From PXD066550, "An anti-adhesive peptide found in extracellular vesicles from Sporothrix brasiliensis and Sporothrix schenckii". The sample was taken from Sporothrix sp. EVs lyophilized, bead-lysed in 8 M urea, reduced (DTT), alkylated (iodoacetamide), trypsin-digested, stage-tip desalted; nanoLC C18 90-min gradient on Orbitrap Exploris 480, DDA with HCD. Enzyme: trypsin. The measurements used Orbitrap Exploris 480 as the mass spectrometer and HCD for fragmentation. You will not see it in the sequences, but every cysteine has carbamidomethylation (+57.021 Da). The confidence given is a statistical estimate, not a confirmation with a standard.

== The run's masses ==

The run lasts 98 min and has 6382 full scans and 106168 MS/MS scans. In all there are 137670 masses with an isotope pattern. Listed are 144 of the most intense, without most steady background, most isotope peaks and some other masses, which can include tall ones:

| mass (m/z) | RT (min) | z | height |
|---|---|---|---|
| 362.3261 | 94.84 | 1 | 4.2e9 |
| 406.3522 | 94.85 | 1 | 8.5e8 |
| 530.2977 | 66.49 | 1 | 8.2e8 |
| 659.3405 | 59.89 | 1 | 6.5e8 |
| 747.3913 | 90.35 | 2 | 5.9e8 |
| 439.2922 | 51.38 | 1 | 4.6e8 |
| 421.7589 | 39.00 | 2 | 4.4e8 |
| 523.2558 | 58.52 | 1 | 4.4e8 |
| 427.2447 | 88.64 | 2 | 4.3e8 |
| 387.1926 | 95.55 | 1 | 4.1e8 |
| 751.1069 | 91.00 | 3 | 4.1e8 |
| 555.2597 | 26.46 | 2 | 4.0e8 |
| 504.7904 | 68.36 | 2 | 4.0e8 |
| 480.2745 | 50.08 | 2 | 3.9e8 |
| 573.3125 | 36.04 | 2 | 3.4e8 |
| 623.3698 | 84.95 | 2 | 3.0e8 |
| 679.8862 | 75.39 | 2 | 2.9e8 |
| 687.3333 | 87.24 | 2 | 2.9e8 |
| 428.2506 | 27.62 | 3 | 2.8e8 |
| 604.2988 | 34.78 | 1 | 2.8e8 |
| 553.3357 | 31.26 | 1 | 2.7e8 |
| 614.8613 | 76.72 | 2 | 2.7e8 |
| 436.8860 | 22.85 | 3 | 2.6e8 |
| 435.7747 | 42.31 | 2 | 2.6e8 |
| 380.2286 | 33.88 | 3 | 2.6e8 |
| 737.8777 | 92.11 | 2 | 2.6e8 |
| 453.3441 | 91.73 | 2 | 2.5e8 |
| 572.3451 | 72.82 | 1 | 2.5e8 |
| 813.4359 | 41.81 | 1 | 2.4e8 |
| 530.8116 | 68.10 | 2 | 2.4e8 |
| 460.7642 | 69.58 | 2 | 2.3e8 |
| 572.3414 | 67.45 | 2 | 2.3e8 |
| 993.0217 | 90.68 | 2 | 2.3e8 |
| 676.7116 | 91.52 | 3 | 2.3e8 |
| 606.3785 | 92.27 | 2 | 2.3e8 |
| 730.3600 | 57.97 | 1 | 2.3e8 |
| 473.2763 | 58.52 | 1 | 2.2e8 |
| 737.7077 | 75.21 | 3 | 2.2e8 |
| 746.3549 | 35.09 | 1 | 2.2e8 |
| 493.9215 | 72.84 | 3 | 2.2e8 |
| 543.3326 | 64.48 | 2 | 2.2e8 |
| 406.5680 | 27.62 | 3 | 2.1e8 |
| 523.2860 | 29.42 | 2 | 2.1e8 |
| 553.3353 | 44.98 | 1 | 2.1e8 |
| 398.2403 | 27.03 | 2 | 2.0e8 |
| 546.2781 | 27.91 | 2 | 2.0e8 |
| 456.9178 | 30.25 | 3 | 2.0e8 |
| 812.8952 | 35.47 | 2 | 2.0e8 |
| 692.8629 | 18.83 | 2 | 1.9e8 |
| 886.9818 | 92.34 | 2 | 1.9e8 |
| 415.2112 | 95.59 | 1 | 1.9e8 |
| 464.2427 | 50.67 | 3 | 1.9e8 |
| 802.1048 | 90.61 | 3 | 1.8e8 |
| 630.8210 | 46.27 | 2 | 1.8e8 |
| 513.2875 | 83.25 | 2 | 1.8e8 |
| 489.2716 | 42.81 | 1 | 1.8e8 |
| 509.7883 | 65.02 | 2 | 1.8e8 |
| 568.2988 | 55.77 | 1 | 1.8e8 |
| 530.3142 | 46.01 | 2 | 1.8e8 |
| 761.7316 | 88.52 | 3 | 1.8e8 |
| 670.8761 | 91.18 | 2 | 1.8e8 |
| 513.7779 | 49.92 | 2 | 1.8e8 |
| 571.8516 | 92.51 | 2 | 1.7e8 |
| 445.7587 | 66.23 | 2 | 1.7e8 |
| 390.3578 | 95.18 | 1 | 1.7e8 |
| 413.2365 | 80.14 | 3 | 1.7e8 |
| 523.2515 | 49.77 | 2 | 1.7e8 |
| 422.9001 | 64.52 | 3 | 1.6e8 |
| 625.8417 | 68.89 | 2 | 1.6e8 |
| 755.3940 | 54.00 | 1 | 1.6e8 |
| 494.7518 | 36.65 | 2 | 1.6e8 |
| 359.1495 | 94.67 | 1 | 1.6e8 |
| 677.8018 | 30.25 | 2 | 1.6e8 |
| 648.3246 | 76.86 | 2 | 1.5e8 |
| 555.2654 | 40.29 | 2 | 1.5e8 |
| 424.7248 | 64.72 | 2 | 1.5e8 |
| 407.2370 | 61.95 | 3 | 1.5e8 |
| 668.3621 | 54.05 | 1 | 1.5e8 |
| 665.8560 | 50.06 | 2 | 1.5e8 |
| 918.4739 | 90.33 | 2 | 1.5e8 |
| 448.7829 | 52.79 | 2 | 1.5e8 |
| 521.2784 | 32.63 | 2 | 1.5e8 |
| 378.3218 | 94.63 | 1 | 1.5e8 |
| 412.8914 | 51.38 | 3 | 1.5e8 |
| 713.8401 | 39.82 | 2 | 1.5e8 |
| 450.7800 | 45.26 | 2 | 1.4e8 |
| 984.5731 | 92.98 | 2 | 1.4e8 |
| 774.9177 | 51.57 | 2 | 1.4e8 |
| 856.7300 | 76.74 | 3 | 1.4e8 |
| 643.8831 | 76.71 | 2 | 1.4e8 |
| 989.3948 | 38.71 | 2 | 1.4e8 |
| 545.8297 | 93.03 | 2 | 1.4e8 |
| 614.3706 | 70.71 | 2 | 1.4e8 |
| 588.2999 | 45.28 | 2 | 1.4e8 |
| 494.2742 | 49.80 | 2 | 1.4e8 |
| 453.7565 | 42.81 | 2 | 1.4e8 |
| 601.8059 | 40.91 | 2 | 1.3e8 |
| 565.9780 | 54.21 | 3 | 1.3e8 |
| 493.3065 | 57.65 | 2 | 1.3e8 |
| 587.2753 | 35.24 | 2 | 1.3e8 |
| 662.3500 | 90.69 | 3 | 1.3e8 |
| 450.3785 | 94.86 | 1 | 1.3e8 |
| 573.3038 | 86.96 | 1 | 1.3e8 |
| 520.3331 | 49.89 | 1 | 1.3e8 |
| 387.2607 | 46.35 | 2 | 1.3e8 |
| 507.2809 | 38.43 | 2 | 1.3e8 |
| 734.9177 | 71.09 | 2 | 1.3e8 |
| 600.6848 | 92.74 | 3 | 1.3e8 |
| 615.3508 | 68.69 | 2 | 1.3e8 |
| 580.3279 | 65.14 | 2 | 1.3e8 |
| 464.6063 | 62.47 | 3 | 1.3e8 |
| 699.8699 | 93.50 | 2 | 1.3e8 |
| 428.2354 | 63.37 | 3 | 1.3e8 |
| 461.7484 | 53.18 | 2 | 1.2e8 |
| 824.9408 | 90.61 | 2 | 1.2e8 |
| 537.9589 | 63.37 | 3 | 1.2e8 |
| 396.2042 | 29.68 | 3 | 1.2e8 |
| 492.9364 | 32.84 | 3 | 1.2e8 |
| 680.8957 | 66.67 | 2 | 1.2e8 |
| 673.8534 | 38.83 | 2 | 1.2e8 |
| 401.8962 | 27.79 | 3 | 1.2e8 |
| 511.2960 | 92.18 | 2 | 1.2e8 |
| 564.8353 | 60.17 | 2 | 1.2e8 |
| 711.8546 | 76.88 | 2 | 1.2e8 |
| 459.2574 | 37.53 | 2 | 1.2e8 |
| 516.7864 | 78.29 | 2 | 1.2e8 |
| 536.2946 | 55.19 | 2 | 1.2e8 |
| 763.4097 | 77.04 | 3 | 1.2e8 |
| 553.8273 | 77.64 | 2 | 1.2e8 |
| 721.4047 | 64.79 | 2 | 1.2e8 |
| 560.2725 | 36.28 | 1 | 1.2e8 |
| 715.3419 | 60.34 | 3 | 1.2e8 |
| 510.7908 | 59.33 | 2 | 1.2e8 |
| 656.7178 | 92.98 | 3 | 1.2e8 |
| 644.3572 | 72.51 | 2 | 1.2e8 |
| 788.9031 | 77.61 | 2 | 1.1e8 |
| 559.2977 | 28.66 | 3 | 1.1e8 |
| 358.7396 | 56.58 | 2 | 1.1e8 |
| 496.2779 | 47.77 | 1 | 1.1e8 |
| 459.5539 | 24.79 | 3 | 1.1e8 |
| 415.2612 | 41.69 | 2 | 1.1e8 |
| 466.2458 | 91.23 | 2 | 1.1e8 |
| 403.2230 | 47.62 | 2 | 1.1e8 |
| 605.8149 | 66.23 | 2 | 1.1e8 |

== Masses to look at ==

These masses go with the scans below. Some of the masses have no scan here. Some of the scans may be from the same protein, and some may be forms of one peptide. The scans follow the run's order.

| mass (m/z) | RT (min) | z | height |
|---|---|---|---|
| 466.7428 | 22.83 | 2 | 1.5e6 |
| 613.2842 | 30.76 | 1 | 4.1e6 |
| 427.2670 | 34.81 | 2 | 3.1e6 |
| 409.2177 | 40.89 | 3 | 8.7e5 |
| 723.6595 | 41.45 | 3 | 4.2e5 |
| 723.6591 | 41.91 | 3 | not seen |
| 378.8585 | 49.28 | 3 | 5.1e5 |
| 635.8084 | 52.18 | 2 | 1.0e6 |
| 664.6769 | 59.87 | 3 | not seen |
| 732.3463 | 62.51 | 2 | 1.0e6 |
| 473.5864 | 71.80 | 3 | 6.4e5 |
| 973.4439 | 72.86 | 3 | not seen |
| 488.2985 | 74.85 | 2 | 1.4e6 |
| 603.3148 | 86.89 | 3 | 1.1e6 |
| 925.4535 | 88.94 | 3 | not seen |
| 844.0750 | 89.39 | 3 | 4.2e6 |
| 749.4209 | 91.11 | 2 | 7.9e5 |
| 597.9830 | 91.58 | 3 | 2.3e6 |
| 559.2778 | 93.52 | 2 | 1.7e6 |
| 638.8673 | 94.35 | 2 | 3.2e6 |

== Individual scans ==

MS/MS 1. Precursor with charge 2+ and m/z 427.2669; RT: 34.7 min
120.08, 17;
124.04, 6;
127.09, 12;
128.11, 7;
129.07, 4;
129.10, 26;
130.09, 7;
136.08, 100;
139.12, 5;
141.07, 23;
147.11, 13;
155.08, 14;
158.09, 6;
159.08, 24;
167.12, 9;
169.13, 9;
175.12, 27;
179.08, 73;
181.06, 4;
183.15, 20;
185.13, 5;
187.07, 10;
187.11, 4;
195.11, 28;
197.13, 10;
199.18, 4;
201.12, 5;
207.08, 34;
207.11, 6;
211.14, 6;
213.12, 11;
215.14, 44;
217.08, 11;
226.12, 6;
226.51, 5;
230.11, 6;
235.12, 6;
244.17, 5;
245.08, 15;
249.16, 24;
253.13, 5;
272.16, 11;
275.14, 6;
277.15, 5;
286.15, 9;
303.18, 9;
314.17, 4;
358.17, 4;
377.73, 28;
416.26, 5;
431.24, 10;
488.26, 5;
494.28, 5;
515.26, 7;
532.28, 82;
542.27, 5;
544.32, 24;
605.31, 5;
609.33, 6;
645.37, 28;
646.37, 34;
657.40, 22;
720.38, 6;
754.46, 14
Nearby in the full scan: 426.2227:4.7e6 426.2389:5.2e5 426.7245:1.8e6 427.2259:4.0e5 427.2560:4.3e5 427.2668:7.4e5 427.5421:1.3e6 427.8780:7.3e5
Peak identities: 158.09 y1-NH3 | 169.13 a2 | 175.12 y1 | 197.13 b2 | 377.73 y6²⁺ | 416.26 y3 | 544.32 y4 | 657.40 y5 | 754.46 y6
First choice: VPLQQLR - fairly confident, 85%
Protein: Chromatin remodeling complex Adenosinetriphosphatase (ISW2, A0ABP0DW89, Sporothrix epigloea)

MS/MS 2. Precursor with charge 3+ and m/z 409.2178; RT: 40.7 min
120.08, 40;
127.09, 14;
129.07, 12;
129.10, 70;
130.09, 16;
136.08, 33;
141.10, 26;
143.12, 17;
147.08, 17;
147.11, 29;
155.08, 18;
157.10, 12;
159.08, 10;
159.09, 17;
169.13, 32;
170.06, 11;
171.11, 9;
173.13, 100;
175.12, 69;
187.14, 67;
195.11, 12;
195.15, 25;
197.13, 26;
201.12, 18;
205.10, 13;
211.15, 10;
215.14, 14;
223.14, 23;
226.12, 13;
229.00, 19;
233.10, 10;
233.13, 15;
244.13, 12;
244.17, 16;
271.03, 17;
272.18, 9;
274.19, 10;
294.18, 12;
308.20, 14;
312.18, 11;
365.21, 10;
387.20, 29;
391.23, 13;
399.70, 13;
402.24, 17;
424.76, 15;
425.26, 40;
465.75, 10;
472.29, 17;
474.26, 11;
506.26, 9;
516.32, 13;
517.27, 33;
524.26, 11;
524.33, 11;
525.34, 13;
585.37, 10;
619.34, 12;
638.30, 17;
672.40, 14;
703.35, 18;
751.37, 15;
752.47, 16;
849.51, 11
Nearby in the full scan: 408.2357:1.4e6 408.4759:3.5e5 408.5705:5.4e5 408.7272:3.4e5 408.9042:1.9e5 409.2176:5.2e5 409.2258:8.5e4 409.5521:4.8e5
Peak identities: 175.12 y1 | 187.14 a2 | 197.13 b2-H2O | 215.14 b2 | 387.20 y3 | 474.26 y8-CH4SO²⁺ | 506.26 y8²⁺ | 517.27 b9-H2O²⁺ | 524.26 y4 | 638.30 y5
First choice: TLM[Oxidation]LLNHPDR - confident, 99%
Protein: Mitochondrial import inner membrane translocase subunit TIM14 (PAM18, A0ABP0CUJ6, Sporothrix eucalyptigena)

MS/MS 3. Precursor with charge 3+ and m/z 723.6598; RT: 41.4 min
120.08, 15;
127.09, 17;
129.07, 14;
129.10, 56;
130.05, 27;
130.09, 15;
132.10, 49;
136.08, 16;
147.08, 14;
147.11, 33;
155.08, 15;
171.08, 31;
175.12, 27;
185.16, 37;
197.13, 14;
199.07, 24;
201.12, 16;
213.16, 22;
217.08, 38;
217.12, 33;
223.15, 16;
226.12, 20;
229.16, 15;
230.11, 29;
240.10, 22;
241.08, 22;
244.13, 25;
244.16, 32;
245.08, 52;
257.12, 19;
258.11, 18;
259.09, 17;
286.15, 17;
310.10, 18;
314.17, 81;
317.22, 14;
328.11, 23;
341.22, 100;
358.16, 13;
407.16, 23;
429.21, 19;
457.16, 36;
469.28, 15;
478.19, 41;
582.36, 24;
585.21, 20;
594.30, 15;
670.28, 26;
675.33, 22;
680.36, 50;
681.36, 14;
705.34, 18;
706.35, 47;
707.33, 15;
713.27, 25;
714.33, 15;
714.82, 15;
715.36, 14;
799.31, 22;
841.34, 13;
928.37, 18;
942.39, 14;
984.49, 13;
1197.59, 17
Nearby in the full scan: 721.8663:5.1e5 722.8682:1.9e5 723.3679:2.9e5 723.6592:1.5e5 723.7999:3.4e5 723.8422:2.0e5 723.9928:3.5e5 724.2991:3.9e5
Peak identities: -
First choice: no peptide assigned

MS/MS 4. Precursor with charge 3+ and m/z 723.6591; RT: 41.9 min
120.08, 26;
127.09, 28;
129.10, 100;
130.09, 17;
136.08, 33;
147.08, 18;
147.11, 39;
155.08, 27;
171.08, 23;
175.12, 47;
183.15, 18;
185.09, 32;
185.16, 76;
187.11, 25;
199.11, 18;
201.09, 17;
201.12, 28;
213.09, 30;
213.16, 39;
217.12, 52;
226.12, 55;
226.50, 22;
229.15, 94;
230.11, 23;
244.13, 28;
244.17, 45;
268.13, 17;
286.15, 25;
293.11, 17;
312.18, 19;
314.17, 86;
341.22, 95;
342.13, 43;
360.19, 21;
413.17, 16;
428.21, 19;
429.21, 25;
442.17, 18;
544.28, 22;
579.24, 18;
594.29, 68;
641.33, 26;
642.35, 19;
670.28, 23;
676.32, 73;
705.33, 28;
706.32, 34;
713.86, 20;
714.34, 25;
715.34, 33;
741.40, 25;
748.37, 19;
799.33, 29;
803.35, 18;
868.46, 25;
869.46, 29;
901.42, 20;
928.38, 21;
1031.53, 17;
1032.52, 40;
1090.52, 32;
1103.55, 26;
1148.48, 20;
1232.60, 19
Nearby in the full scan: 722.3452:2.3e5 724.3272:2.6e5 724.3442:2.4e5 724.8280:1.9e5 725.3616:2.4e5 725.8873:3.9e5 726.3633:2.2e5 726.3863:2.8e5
Peak identities: 129.10 y1-H2O | 130.09 y1-NH3 | 147.11 y1 | 244.17 y2 | 341.22 y3 | 670.28 b5 | 799.33 b6 | 928.38 b7
First choice: [Carbamyl]-REPEDEENDEDSVLGAPPK - doubtful, 35%
Protein: Chromatin remodeling complex Adenosinetriphosphatase (ISW2, A0ABP0DW89, Sporothrix epigloea), if the peptide is right

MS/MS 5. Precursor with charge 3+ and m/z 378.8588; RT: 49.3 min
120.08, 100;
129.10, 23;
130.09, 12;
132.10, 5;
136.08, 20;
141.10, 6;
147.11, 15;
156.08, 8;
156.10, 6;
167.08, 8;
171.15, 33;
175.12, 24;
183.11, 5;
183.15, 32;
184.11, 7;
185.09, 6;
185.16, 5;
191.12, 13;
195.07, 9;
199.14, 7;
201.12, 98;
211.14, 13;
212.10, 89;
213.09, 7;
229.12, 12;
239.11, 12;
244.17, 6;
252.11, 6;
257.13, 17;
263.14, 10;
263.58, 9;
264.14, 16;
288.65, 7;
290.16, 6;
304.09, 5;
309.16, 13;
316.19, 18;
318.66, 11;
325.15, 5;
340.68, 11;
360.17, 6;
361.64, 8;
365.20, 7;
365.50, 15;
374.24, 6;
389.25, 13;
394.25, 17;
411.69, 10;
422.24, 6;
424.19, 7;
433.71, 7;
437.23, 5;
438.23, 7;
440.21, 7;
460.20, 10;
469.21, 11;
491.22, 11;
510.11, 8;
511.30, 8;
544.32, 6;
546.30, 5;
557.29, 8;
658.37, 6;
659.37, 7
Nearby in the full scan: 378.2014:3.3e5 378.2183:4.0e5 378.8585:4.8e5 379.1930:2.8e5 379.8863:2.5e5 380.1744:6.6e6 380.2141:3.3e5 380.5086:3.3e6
Peak identities: 120.08 immonium F | 129.10 y1-H2O | 130.09 y1-NH3 | 147.11 y1 | 365.20 y6²⁺ | 374.24 y3 | 511.30 y4 | 658.37 y5
First choice: EEFAFHNLK - confident, 99%
Protein: Cell division control protein (CDC10, A0ABP0CMY1, Sporothrix eucalyptigena)

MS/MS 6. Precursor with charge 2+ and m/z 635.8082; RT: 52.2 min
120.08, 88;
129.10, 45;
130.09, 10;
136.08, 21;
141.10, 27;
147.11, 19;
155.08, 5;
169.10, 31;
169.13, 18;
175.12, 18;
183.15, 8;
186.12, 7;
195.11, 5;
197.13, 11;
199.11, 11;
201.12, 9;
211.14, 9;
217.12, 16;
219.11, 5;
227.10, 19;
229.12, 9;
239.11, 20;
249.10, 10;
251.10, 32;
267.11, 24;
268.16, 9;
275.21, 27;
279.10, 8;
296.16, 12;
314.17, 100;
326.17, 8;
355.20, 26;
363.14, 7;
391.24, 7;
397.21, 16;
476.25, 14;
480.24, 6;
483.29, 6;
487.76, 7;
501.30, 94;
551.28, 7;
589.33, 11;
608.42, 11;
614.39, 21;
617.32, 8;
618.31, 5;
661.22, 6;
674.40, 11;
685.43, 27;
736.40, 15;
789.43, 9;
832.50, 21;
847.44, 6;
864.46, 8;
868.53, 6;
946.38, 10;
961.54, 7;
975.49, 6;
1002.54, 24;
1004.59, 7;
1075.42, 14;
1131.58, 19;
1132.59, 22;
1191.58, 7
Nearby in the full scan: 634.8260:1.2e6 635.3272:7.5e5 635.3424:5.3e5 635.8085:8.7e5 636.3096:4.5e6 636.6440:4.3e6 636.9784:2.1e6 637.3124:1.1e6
Peak identities: 120.08 immonium F | 129.10 y1-H2O | 130.09 y1-NH3 | 136.08 immonium Y | 147.11 y1 | 201.12 y2-NH3 | 251.10 a2 | 279.10 b2 | 476.25 y5 | 487.76 y9-H2O²⁺ | 589.33 y6 | 736.40 y7 | 847.44 y8-NH3 | 864.46 y8 | 975.49 y9-NH3
First choice: DYQQFINGSAK - confident, 99%
Protein: Chromatin remodeling complex Adenosinetriphosphatase (ISW2, A0ABP0DW89, Sporothrix epigloea)

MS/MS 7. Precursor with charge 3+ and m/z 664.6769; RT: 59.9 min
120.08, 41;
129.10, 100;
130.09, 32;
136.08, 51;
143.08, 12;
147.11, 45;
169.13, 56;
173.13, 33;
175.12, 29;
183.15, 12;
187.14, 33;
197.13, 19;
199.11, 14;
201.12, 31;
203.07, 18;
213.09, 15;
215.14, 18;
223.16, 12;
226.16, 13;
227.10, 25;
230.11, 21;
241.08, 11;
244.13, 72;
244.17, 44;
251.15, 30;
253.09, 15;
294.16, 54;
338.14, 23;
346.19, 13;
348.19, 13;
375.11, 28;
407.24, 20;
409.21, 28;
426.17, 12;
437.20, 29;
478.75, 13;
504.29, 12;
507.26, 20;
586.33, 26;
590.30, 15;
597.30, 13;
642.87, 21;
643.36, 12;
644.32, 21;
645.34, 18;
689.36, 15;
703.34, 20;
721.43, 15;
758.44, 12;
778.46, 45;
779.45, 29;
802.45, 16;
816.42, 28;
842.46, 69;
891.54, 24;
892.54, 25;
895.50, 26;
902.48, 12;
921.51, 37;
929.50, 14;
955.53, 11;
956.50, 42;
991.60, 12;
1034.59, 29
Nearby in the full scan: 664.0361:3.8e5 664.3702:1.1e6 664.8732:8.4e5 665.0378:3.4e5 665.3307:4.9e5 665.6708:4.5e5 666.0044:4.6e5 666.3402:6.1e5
Peak identities: 175.12 y1 | 703.34 y6 | 816.42 y7 | 902.48 y16²⁺ | 929.50 y8
First choice: STTEIHAVSHIIEENGVR - leaning, 75%
Protein: Cell division control protein (CDC10, A0ABP0CMY1, Sporothrix eucalyptigena), if the peptide is right

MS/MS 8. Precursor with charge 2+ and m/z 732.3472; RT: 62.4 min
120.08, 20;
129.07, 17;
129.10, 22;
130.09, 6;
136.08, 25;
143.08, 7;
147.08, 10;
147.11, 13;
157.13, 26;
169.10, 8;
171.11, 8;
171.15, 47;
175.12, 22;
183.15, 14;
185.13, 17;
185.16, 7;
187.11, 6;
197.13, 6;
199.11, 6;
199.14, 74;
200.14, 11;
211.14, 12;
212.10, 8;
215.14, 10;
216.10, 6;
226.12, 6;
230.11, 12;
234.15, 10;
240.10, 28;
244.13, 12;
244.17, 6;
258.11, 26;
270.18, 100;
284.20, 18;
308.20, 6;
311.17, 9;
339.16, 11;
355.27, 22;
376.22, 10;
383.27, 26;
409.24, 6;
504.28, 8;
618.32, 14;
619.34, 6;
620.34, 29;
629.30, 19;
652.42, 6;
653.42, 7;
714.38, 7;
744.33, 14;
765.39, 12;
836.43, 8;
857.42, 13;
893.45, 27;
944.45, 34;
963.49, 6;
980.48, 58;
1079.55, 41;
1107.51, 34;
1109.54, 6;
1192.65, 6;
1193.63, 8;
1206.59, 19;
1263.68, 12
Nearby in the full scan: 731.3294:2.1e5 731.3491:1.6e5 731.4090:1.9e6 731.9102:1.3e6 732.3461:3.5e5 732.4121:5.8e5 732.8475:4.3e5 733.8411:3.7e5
Peak identities: 136.08 immonium Y | 175.12 y1 | 230.11 a2 | 240.10 b2-H2O | 258.11 b2 | 629.30 y4 | 744.33 y5 | 857.42 y6 | 944.45 y7 | 1107.51 y8 | 1206.59 y9
First choice: EQVYSIDQYYR - confident, 99%
Protein: Chromatin remodeling complex Adenosinetriphosphatase (ISW2, A0ABP0DW89, Sporothrix epigloea)

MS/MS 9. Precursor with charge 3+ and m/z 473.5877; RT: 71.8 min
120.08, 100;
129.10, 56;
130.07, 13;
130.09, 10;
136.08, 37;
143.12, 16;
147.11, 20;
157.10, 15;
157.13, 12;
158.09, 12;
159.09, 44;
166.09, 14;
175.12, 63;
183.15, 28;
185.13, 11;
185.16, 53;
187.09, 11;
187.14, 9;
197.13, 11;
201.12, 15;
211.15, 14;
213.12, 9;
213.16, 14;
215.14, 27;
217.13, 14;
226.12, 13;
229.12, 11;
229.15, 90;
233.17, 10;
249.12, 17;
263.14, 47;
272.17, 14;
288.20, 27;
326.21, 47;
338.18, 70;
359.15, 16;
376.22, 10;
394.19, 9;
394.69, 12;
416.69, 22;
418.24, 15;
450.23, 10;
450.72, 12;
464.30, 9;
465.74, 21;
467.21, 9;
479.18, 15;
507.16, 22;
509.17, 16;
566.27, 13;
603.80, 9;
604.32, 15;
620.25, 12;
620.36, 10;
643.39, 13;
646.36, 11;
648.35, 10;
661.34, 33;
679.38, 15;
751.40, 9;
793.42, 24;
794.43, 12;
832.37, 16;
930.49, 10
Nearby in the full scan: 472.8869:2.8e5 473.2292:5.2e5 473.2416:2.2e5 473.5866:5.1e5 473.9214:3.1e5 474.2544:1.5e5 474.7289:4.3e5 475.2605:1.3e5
Peak identities: 120.08 immonium F | 136.08 immonium Y | 158.09 y1-NH3 | 175.12 y1 | 185.16 a2 | 213.16 b2 | 338.18 y2 | 465.74 y7²⁺ | 603.80 y9²⁺ | 679.38 y5 | 793.42 y6 | 930.49 y7
First choice: VIFEHNLLDYR - confident, 99%
Protein: Transcriptional adapter 2 (ADA2, A0ABP0CH50, Sporothrix eucalyptigena)

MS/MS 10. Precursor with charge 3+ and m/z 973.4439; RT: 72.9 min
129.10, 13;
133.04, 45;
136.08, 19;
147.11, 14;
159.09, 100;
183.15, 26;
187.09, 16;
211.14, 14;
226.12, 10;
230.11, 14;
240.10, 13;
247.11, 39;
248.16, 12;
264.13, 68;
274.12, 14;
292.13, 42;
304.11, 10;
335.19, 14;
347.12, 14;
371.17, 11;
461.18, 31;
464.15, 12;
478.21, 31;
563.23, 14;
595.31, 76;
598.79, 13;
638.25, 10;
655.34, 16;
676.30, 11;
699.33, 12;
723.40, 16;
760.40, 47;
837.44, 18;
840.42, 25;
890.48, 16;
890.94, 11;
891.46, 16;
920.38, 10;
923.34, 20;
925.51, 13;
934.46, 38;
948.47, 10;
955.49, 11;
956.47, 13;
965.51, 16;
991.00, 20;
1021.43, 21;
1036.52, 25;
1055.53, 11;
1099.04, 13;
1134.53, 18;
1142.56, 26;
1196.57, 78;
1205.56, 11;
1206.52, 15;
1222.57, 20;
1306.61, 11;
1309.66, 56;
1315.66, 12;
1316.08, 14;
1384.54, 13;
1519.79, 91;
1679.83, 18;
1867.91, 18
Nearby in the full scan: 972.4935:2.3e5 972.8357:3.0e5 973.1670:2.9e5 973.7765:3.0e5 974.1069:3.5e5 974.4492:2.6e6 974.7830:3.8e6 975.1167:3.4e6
Peak identities: 129.10 y1-H2O | 147.11 y1 | 699.33 b6 | 920.38 y7 | 1021.43 y8 | 1134.53 y9 | 1205.56 y10
First choice: EAEQQLEQDEIDNAVALTEEEQEEK picked at isotope +1 - leaning, 80%
Protein: Chromatin remodeling complex Adenosinetriphosphatase (ISW2, A0ABP0DW89, Sporothrix epigloea), if the peptide is right

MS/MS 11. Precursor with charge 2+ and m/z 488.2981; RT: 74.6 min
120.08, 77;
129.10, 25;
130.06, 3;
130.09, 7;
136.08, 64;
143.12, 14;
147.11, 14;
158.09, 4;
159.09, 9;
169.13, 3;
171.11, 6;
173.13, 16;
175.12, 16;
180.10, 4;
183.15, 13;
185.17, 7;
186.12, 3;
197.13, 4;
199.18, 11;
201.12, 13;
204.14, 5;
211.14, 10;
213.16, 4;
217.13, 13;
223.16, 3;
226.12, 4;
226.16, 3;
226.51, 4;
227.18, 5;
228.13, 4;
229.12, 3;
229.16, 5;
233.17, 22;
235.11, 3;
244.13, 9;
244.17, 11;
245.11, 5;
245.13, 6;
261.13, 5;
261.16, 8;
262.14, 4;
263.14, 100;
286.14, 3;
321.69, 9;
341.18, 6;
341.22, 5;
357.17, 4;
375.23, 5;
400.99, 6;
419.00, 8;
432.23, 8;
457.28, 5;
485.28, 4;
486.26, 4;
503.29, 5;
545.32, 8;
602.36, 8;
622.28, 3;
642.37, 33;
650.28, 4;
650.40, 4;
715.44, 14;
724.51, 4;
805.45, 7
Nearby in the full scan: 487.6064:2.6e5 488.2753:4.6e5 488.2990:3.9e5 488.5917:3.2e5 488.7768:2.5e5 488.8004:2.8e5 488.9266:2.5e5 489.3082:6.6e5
Peak identities: 120.08 immonium F | 129.10 y1-H2O | 130.09 y1-NH3 | 147.11 y1 | 233.17 a2 | 244.13 y2-H2O | 245.11 y2-NH3 | 261.16 b2 | 262.14 y2 | 341.22 internal LVQ | 375.23 y3 | 486.26 y4-NH3 | 503.29 y4 | 602.36 y5 | 715.44 y6
First choice: FLLVQLDK - confident, 99%
Protein: Chromatin remodeling complex Adenosinetriphosphatase (ISW2, A0ABP0DW89, Sporothrix epigloea)

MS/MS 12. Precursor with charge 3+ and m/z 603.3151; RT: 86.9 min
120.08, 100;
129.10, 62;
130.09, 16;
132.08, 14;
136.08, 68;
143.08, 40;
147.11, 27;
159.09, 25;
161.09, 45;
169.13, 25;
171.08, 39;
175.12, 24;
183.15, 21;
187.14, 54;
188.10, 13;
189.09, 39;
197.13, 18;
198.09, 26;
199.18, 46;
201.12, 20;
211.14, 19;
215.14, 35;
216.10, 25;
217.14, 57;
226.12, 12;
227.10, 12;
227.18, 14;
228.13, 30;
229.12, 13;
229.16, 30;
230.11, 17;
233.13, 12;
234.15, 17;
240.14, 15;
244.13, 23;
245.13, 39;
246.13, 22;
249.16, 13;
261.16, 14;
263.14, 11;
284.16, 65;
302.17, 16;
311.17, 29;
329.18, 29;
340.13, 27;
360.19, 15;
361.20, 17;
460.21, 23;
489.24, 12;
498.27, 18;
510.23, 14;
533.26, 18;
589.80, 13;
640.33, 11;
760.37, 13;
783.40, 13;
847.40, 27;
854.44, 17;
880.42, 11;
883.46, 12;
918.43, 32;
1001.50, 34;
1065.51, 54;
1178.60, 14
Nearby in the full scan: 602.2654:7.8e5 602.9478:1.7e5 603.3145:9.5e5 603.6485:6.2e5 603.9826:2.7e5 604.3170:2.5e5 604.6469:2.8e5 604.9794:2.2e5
Peak identities: 120.08 immonium F | 129.10 y1-H2O | 130.09 y1-NH3 | 147.11 y1 | 161.09 a2 | 171.08 b2-H2O | 189.09 b2 | 234.15 y2 | 284.16 b3-H2O | 302.17 b3 | 311.17 internal INT-H2O | 329.18 internal INT | 510.23 y4 | 533.26 y9²⁺ | 589.80 y10²⁺ | 640.33 y11²⁺ | 760.37 y6 | 783.40 y7-CH4SO | 847.40 y7 | 854.44 y8-CH4SO | 918.43 y8 | 1001.50 y9-CH4SO | 1065.51 y9 | 1178.60 y10
First choice: STLINTIFASHLM[Oxidation]ESK - confident, 99%
Protein: Cell division control protein (CDC10, A0ABP0CMY1, Sporothrix eucalyptigena)

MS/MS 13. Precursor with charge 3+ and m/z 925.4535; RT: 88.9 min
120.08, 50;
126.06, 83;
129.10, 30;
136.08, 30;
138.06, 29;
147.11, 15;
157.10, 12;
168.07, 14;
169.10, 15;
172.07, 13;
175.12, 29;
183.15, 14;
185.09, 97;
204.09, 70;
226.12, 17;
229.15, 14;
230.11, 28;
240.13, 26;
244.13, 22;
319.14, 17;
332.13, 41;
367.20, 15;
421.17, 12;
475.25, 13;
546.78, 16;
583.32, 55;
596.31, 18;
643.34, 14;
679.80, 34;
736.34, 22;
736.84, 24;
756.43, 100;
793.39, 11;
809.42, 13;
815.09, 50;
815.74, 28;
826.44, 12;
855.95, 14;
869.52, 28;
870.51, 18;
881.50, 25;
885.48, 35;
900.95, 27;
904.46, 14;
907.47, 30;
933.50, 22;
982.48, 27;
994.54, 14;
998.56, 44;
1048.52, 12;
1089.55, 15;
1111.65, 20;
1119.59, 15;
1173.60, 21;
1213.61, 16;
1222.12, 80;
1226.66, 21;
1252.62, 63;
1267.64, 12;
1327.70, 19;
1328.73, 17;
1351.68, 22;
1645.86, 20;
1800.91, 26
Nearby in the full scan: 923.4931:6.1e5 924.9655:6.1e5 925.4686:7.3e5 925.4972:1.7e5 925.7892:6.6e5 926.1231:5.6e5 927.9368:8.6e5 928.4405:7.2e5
Peak identities: 120.08 immonium F | 136.08 immonium Y | 157.10 a2 | 175.12 y1 | 185.09 b2 | 332.13 b3 | 367.20 y6²⁺ | 643.34 internal PPATIY | 793.39 b8-H2O | 900.95 y16²⁺ | 933.50 y8 | 982.48 y17²⁺ | 1048.52 y9 | 1089.55 y19²⁺ | 1173.60 y21²⁺ | 1213.61 y22-NH3²⁺ | 1222.12 y22²⁺ | 1252.62 y11 | 1351.68 y12
First choice: [Acetyl]-AAM[Oxidation]PPATIYPQSHVGFDSITSQIER - confident, 99%
Protein: Cell division control protein (CDC10, A0ABP0CMY1, Sporothrix eucalyptigena)

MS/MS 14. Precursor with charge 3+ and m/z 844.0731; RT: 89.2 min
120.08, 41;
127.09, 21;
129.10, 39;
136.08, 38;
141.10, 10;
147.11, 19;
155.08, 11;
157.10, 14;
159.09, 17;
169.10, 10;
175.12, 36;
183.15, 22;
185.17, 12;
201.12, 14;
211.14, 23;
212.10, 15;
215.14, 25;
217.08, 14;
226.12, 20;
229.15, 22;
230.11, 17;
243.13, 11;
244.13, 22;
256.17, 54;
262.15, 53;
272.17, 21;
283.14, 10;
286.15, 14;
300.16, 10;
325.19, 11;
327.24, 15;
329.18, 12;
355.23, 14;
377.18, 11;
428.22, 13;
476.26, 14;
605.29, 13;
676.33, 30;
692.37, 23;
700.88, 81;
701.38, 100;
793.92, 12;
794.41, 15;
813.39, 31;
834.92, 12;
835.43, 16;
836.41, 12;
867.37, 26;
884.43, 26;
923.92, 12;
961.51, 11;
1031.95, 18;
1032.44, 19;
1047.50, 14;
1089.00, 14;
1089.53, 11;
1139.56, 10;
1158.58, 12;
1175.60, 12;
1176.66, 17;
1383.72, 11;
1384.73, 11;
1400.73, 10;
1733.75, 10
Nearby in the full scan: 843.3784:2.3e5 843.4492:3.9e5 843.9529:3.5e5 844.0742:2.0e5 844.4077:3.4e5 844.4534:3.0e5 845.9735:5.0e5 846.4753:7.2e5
Peak identities: 129.10 a2 | 136.08 immonium Y | 157.10 b2 | 175.12 y1 | 256.17 b3 | 262.15 y2 | 300.16 internal EIG | 327.24 a4 | 355.23 b4 | 377.18 y3 | 428.22 internal IGEQ | 605.29 y5 | 676.33 y6 | 813.39 y7 | 867.37 y15²⁺ | 884.43 y8 | 923.92 y16²⁺ | 1031.95 y18²⁺ | 1047.50 y9 | 1733.75 y15
First choice: VGVVLSEIGEQEDQYAHALDDSR - confident, 99%
Protein: Sphingolipid long chain base-responsive protein LSP1 (SEUCBS140593_003660, A0ABP0BHP5, Sporothrix eucalyptigena)

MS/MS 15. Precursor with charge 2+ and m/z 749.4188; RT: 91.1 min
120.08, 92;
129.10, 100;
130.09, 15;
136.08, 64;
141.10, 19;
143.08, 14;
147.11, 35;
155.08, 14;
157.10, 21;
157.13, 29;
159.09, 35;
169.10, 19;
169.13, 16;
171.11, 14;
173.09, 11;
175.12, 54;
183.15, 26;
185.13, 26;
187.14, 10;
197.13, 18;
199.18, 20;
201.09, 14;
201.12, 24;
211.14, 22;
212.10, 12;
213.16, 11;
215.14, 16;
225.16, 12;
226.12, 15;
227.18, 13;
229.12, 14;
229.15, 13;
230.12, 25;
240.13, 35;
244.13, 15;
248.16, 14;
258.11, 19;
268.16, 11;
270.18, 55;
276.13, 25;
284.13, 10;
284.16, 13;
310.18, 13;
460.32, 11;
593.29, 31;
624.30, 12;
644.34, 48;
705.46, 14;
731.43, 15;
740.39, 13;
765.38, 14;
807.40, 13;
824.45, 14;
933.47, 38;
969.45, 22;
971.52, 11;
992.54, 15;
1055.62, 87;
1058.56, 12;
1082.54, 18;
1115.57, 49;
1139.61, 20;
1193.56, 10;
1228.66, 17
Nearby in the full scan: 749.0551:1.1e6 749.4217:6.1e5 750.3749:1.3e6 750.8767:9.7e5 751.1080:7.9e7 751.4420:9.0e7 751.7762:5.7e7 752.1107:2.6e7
Peak identities: 120.08 immonium F | 129.10 a2 | 130.09 y1-NH3 | 136.08 immonium Y | 147.11 y1 | 157.10 b2 | 248.16 y2 | 270.18 b3 | 460.32 y4 | 824.45 y7 | 971.52 y8 | 1058.56 y9 | 1115.57 y10 | 1228.66 y11
First choice: GVILGSFSNYLVTK - confident, 99%
Protein: UspA domain-containing protein (SEPCBS119000_003382, A0ABP0DP31, Sporothrix epigloea)

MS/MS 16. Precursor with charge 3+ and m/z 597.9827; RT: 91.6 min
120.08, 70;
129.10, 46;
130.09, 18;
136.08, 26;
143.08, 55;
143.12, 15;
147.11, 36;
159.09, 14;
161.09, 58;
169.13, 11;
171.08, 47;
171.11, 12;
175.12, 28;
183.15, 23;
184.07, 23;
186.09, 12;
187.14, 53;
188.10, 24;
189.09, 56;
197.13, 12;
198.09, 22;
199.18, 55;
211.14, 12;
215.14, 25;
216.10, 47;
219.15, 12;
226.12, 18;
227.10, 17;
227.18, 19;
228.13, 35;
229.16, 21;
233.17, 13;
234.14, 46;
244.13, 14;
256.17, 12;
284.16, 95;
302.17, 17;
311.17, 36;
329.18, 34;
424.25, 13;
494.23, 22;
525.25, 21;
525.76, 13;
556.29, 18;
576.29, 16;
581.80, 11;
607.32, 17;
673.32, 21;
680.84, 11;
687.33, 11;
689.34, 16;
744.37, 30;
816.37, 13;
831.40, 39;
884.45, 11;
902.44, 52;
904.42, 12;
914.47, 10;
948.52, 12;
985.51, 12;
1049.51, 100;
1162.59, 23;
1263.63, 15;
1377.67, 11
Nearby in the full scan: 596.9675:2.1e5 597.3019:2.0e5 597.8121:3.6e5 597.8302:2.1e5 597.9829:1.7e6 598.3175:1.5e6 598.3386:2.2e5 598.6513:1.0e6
Against scan 12, this peptide measures about 16.00 Da lighter. Recurring here: scan 12's b2, b3, y1 and y2. Moved by the same mass: scan 12's y4 to 494.23, y6 to 744.37, y7 to 831.40, y8 to 902.44, y9 to 1049.51.
Peak identities: 120.08 immonium F | 129.10 y1-H2O | 130.09 y1-NH3 | 147.11 y1 | 161.09 a2 | 171.08 b2-H2O | 187.14 internal TL-CO | 188.10 internal NT-CO | 189.09 b2 | 197.13 internal TL-H2O | 198.09 internal NT-H2O | 199.18 internal LI-CO | 215.14 internal TL | 216.10 internal NT | 227.18 internal LI | 228.13 internal IN | 234.14 y2 | 284.16 b3-H2O | 302.17 b3 | 311.17 internal INT-H2O | 329.18 internal INT | 494.23 y4 | 525.25 y9²⁺ | 581.80 y10²⁺ | 607.32 y5 | 680.84 y12-NH3²⁺ | 689.34 y12²⁺ | 744.37 y6 | 831.40 y7 | 902.44 y8 | 1049.51 y9 | 1162.59 y10
First choice: STLINTIFASHLMESK - confident, 99%
Protein: Cell division control protein (CDC10, A0ABP0CMY1, Sporothrix eucalyptigena)

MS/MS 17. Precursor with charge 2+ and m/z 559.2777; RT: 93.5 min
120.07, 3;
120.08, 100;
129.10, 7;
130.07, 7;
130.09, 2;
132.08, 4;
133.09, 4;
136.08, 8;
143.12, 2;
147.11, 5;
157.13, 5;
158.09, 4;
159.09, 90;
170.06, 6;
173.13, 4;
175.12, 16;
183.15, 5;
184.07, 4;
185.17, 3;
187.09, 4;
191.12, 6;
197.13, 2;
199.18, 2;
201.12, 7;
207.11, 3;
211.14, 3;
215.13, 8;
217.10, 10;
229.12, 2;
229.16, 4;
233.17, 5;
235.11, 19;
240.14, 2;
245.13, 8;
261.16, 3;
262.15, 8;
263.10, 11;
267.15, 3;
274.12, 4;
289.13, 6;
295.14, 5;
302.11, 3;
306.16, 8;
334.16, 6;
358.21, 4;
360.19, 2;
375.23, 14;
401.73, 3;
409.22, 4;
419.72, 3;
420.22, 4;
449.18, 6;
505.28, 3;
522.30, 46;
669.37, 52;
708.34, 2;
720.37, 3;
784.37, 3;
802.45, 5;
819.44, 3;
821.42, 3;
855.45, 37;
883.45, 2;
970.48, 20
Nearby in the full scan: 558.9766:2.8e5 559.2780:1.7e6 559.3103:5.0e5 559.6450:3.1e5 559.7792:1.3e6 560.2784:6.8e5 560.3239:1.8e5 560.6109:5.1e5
Peak identities: 120.08 immonium F | 158.09 y1-NH3 | 159.09 immonium W | 173.13 internal LS-CO | 175.12 y1 | 201.12 internal LS | 233.17 internal FL-CO | 235.11 a2 | 245.13 y2-NH3 | 261.16 internal FL | 262.15 y2 | 263.10 b2 | 267.15 internal FF-CO | 274.12 internal DW-CO | 295.14 internal FF | 302.11 internal DW | 306.16 internal WF-CO | 334.16 internal WF | 358.21 y3-NH3 | 375.23 y3 | 419.72 y6-NH3²⁺ | 449.18 b3 | 505.28 y4-NH3 | 522.30 y4 | 669.37 y5 | 855.45 y6 | 970.48 y7
First choice: FDWFFLSR - confident, 99%
Protein: Chromatin remodeling complex Adenosinetriphosphatase (ISW2, A0ABP0DW89, Sporothrix epigloea)

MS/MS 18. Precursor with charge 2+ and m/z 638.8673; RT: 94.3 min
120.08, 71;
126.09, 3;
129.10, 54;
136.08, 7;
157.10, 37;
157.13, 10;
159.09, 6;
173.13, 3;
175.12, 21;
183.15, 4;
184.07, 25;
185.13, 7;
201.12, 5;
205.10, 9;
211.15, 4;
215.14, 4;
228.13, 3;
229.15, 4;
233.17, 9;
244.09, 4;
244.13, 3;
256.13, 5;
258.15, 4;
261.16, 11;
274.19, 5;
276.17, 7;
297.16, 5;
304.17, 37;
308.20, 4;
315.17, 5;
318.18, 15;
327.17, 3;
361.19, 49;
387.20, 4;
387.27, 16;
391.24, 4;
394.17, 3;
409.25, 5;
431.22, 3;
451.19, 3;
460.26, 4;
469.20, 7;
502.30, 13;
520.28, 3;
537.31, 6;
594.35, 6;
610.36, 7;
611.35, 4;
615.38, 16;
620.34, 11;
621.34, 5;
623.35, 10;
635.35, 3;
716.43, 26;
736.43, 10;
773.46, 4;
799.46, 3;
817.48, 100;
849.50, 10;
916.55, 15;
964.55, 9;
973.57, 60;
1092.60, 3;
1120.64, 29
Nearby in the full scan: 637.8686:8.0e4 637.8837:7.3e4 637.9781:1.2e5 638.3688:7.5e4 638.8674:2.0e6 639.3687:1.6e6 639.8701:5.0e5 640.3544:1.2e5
Peak identities: 120.08 immonium F | 157.13 a2 | 175.12 y1 | 185.13 b2 | 276.17 y2 | 623.35 y5 | 736.43 y6 | 964.55 y8 | 1092.60 y9
First choice: ALQDLISLFTR - confident, 99%
Protein: Serine/threonine-protein kinase TEL1 (TEL1_2, A0ABP0BWK2, Sporothrix eucalyptigena)

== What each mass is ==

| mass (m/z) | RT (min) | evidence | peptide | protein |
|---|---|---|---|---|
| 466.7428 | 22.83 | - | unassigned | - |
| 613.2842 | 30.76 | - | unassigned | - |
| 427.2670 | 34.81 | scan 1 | VPLQQLR | ISW2 |
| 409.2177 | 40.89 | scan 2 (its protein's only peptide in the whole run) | TLM[Oxidation]LLNHPDR | PAM18 (rests on one peptide) |
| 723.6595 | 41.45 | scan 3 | unassigned | - |
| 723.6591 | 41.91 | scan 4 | [Carbamyl]-REPEDEENDEDSVLGAPPK (only a guess) | ISW2, if the peptide is right |
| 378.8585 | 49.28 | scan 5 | EEFAFHNLK | CDC10 |
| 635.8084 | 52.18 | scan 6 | DYQQFINGSAK | ISW2 |
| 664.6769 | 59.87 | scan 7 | STTEIHAVSHIIEENGVR (uncertain) | CDC10, if the peptide is right |
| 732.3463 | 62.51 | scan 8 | EQVYSIDQYYR | ISW2 |
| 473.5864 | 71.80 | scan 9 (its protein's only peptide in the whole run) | VIFEHNLLDYR | ADA2 (rests on one peptide) |
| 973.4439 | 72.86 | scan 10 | EAEQQLEQDEIDNAVALTEEEQEEK picked at isotope +1 (uncertain) | ISW2, if the peptide is right |
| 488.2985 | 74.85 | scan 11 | FLLVQLDK | ISW2 |
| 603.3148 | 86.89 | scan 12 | STLINTIFASHLM[Oxidation]ESK | CDC10 |
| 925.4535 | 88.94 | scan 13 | [Acetyl]-AAM[Oxidation]PPATIYPQSHVGFDSITSQIER | CDC10 |
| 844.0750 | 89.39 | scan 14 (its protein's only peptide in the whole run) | VGVVLSEIGEQEDQYAHALDDSR | Sphingolipid long chain base-responsive protein LSP1 (A0ABP0BHP5) (rests on one peptide) |
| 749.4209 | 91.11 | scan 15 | GVILGSFSNYLVTK | UspA domain-containing protein (A0ABP0DP31) |
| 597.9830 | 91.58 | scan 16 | STLINTIFASHLMESK | CDC10 |
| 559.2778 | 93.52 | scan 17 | FDWFFLSR | ISW2 |
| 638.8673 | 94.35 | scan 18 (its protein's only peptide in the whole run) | ALQDLISLFTR | Serine/threonine-protein kinase TEL1 (A0ABP0BWK2) (rests on one peptide) |

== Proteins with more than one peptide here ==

- Scans 1, 6, 8, 11 and 17: 5 peptides of Chromatin remodeling complex Adenosinetriphosphatase (ISW2, A0ABP0DW89, Sporothrix epigloea). These scans cover residues 749-759, 867-877, 948-954, 974-981 and 1005-1012 of its 1171 residues. Scans 4 and 10 may belong here too.
- Scans 5, 12, 13 and 16: 3 peptides of Cell division control protein (CDC10, A0ABP0CMY1, Sporothrix eucalyptigena). These scans cover residues 2-26, 48-63 and 199-207 of its 340 residues. Scan 7 may belong here too.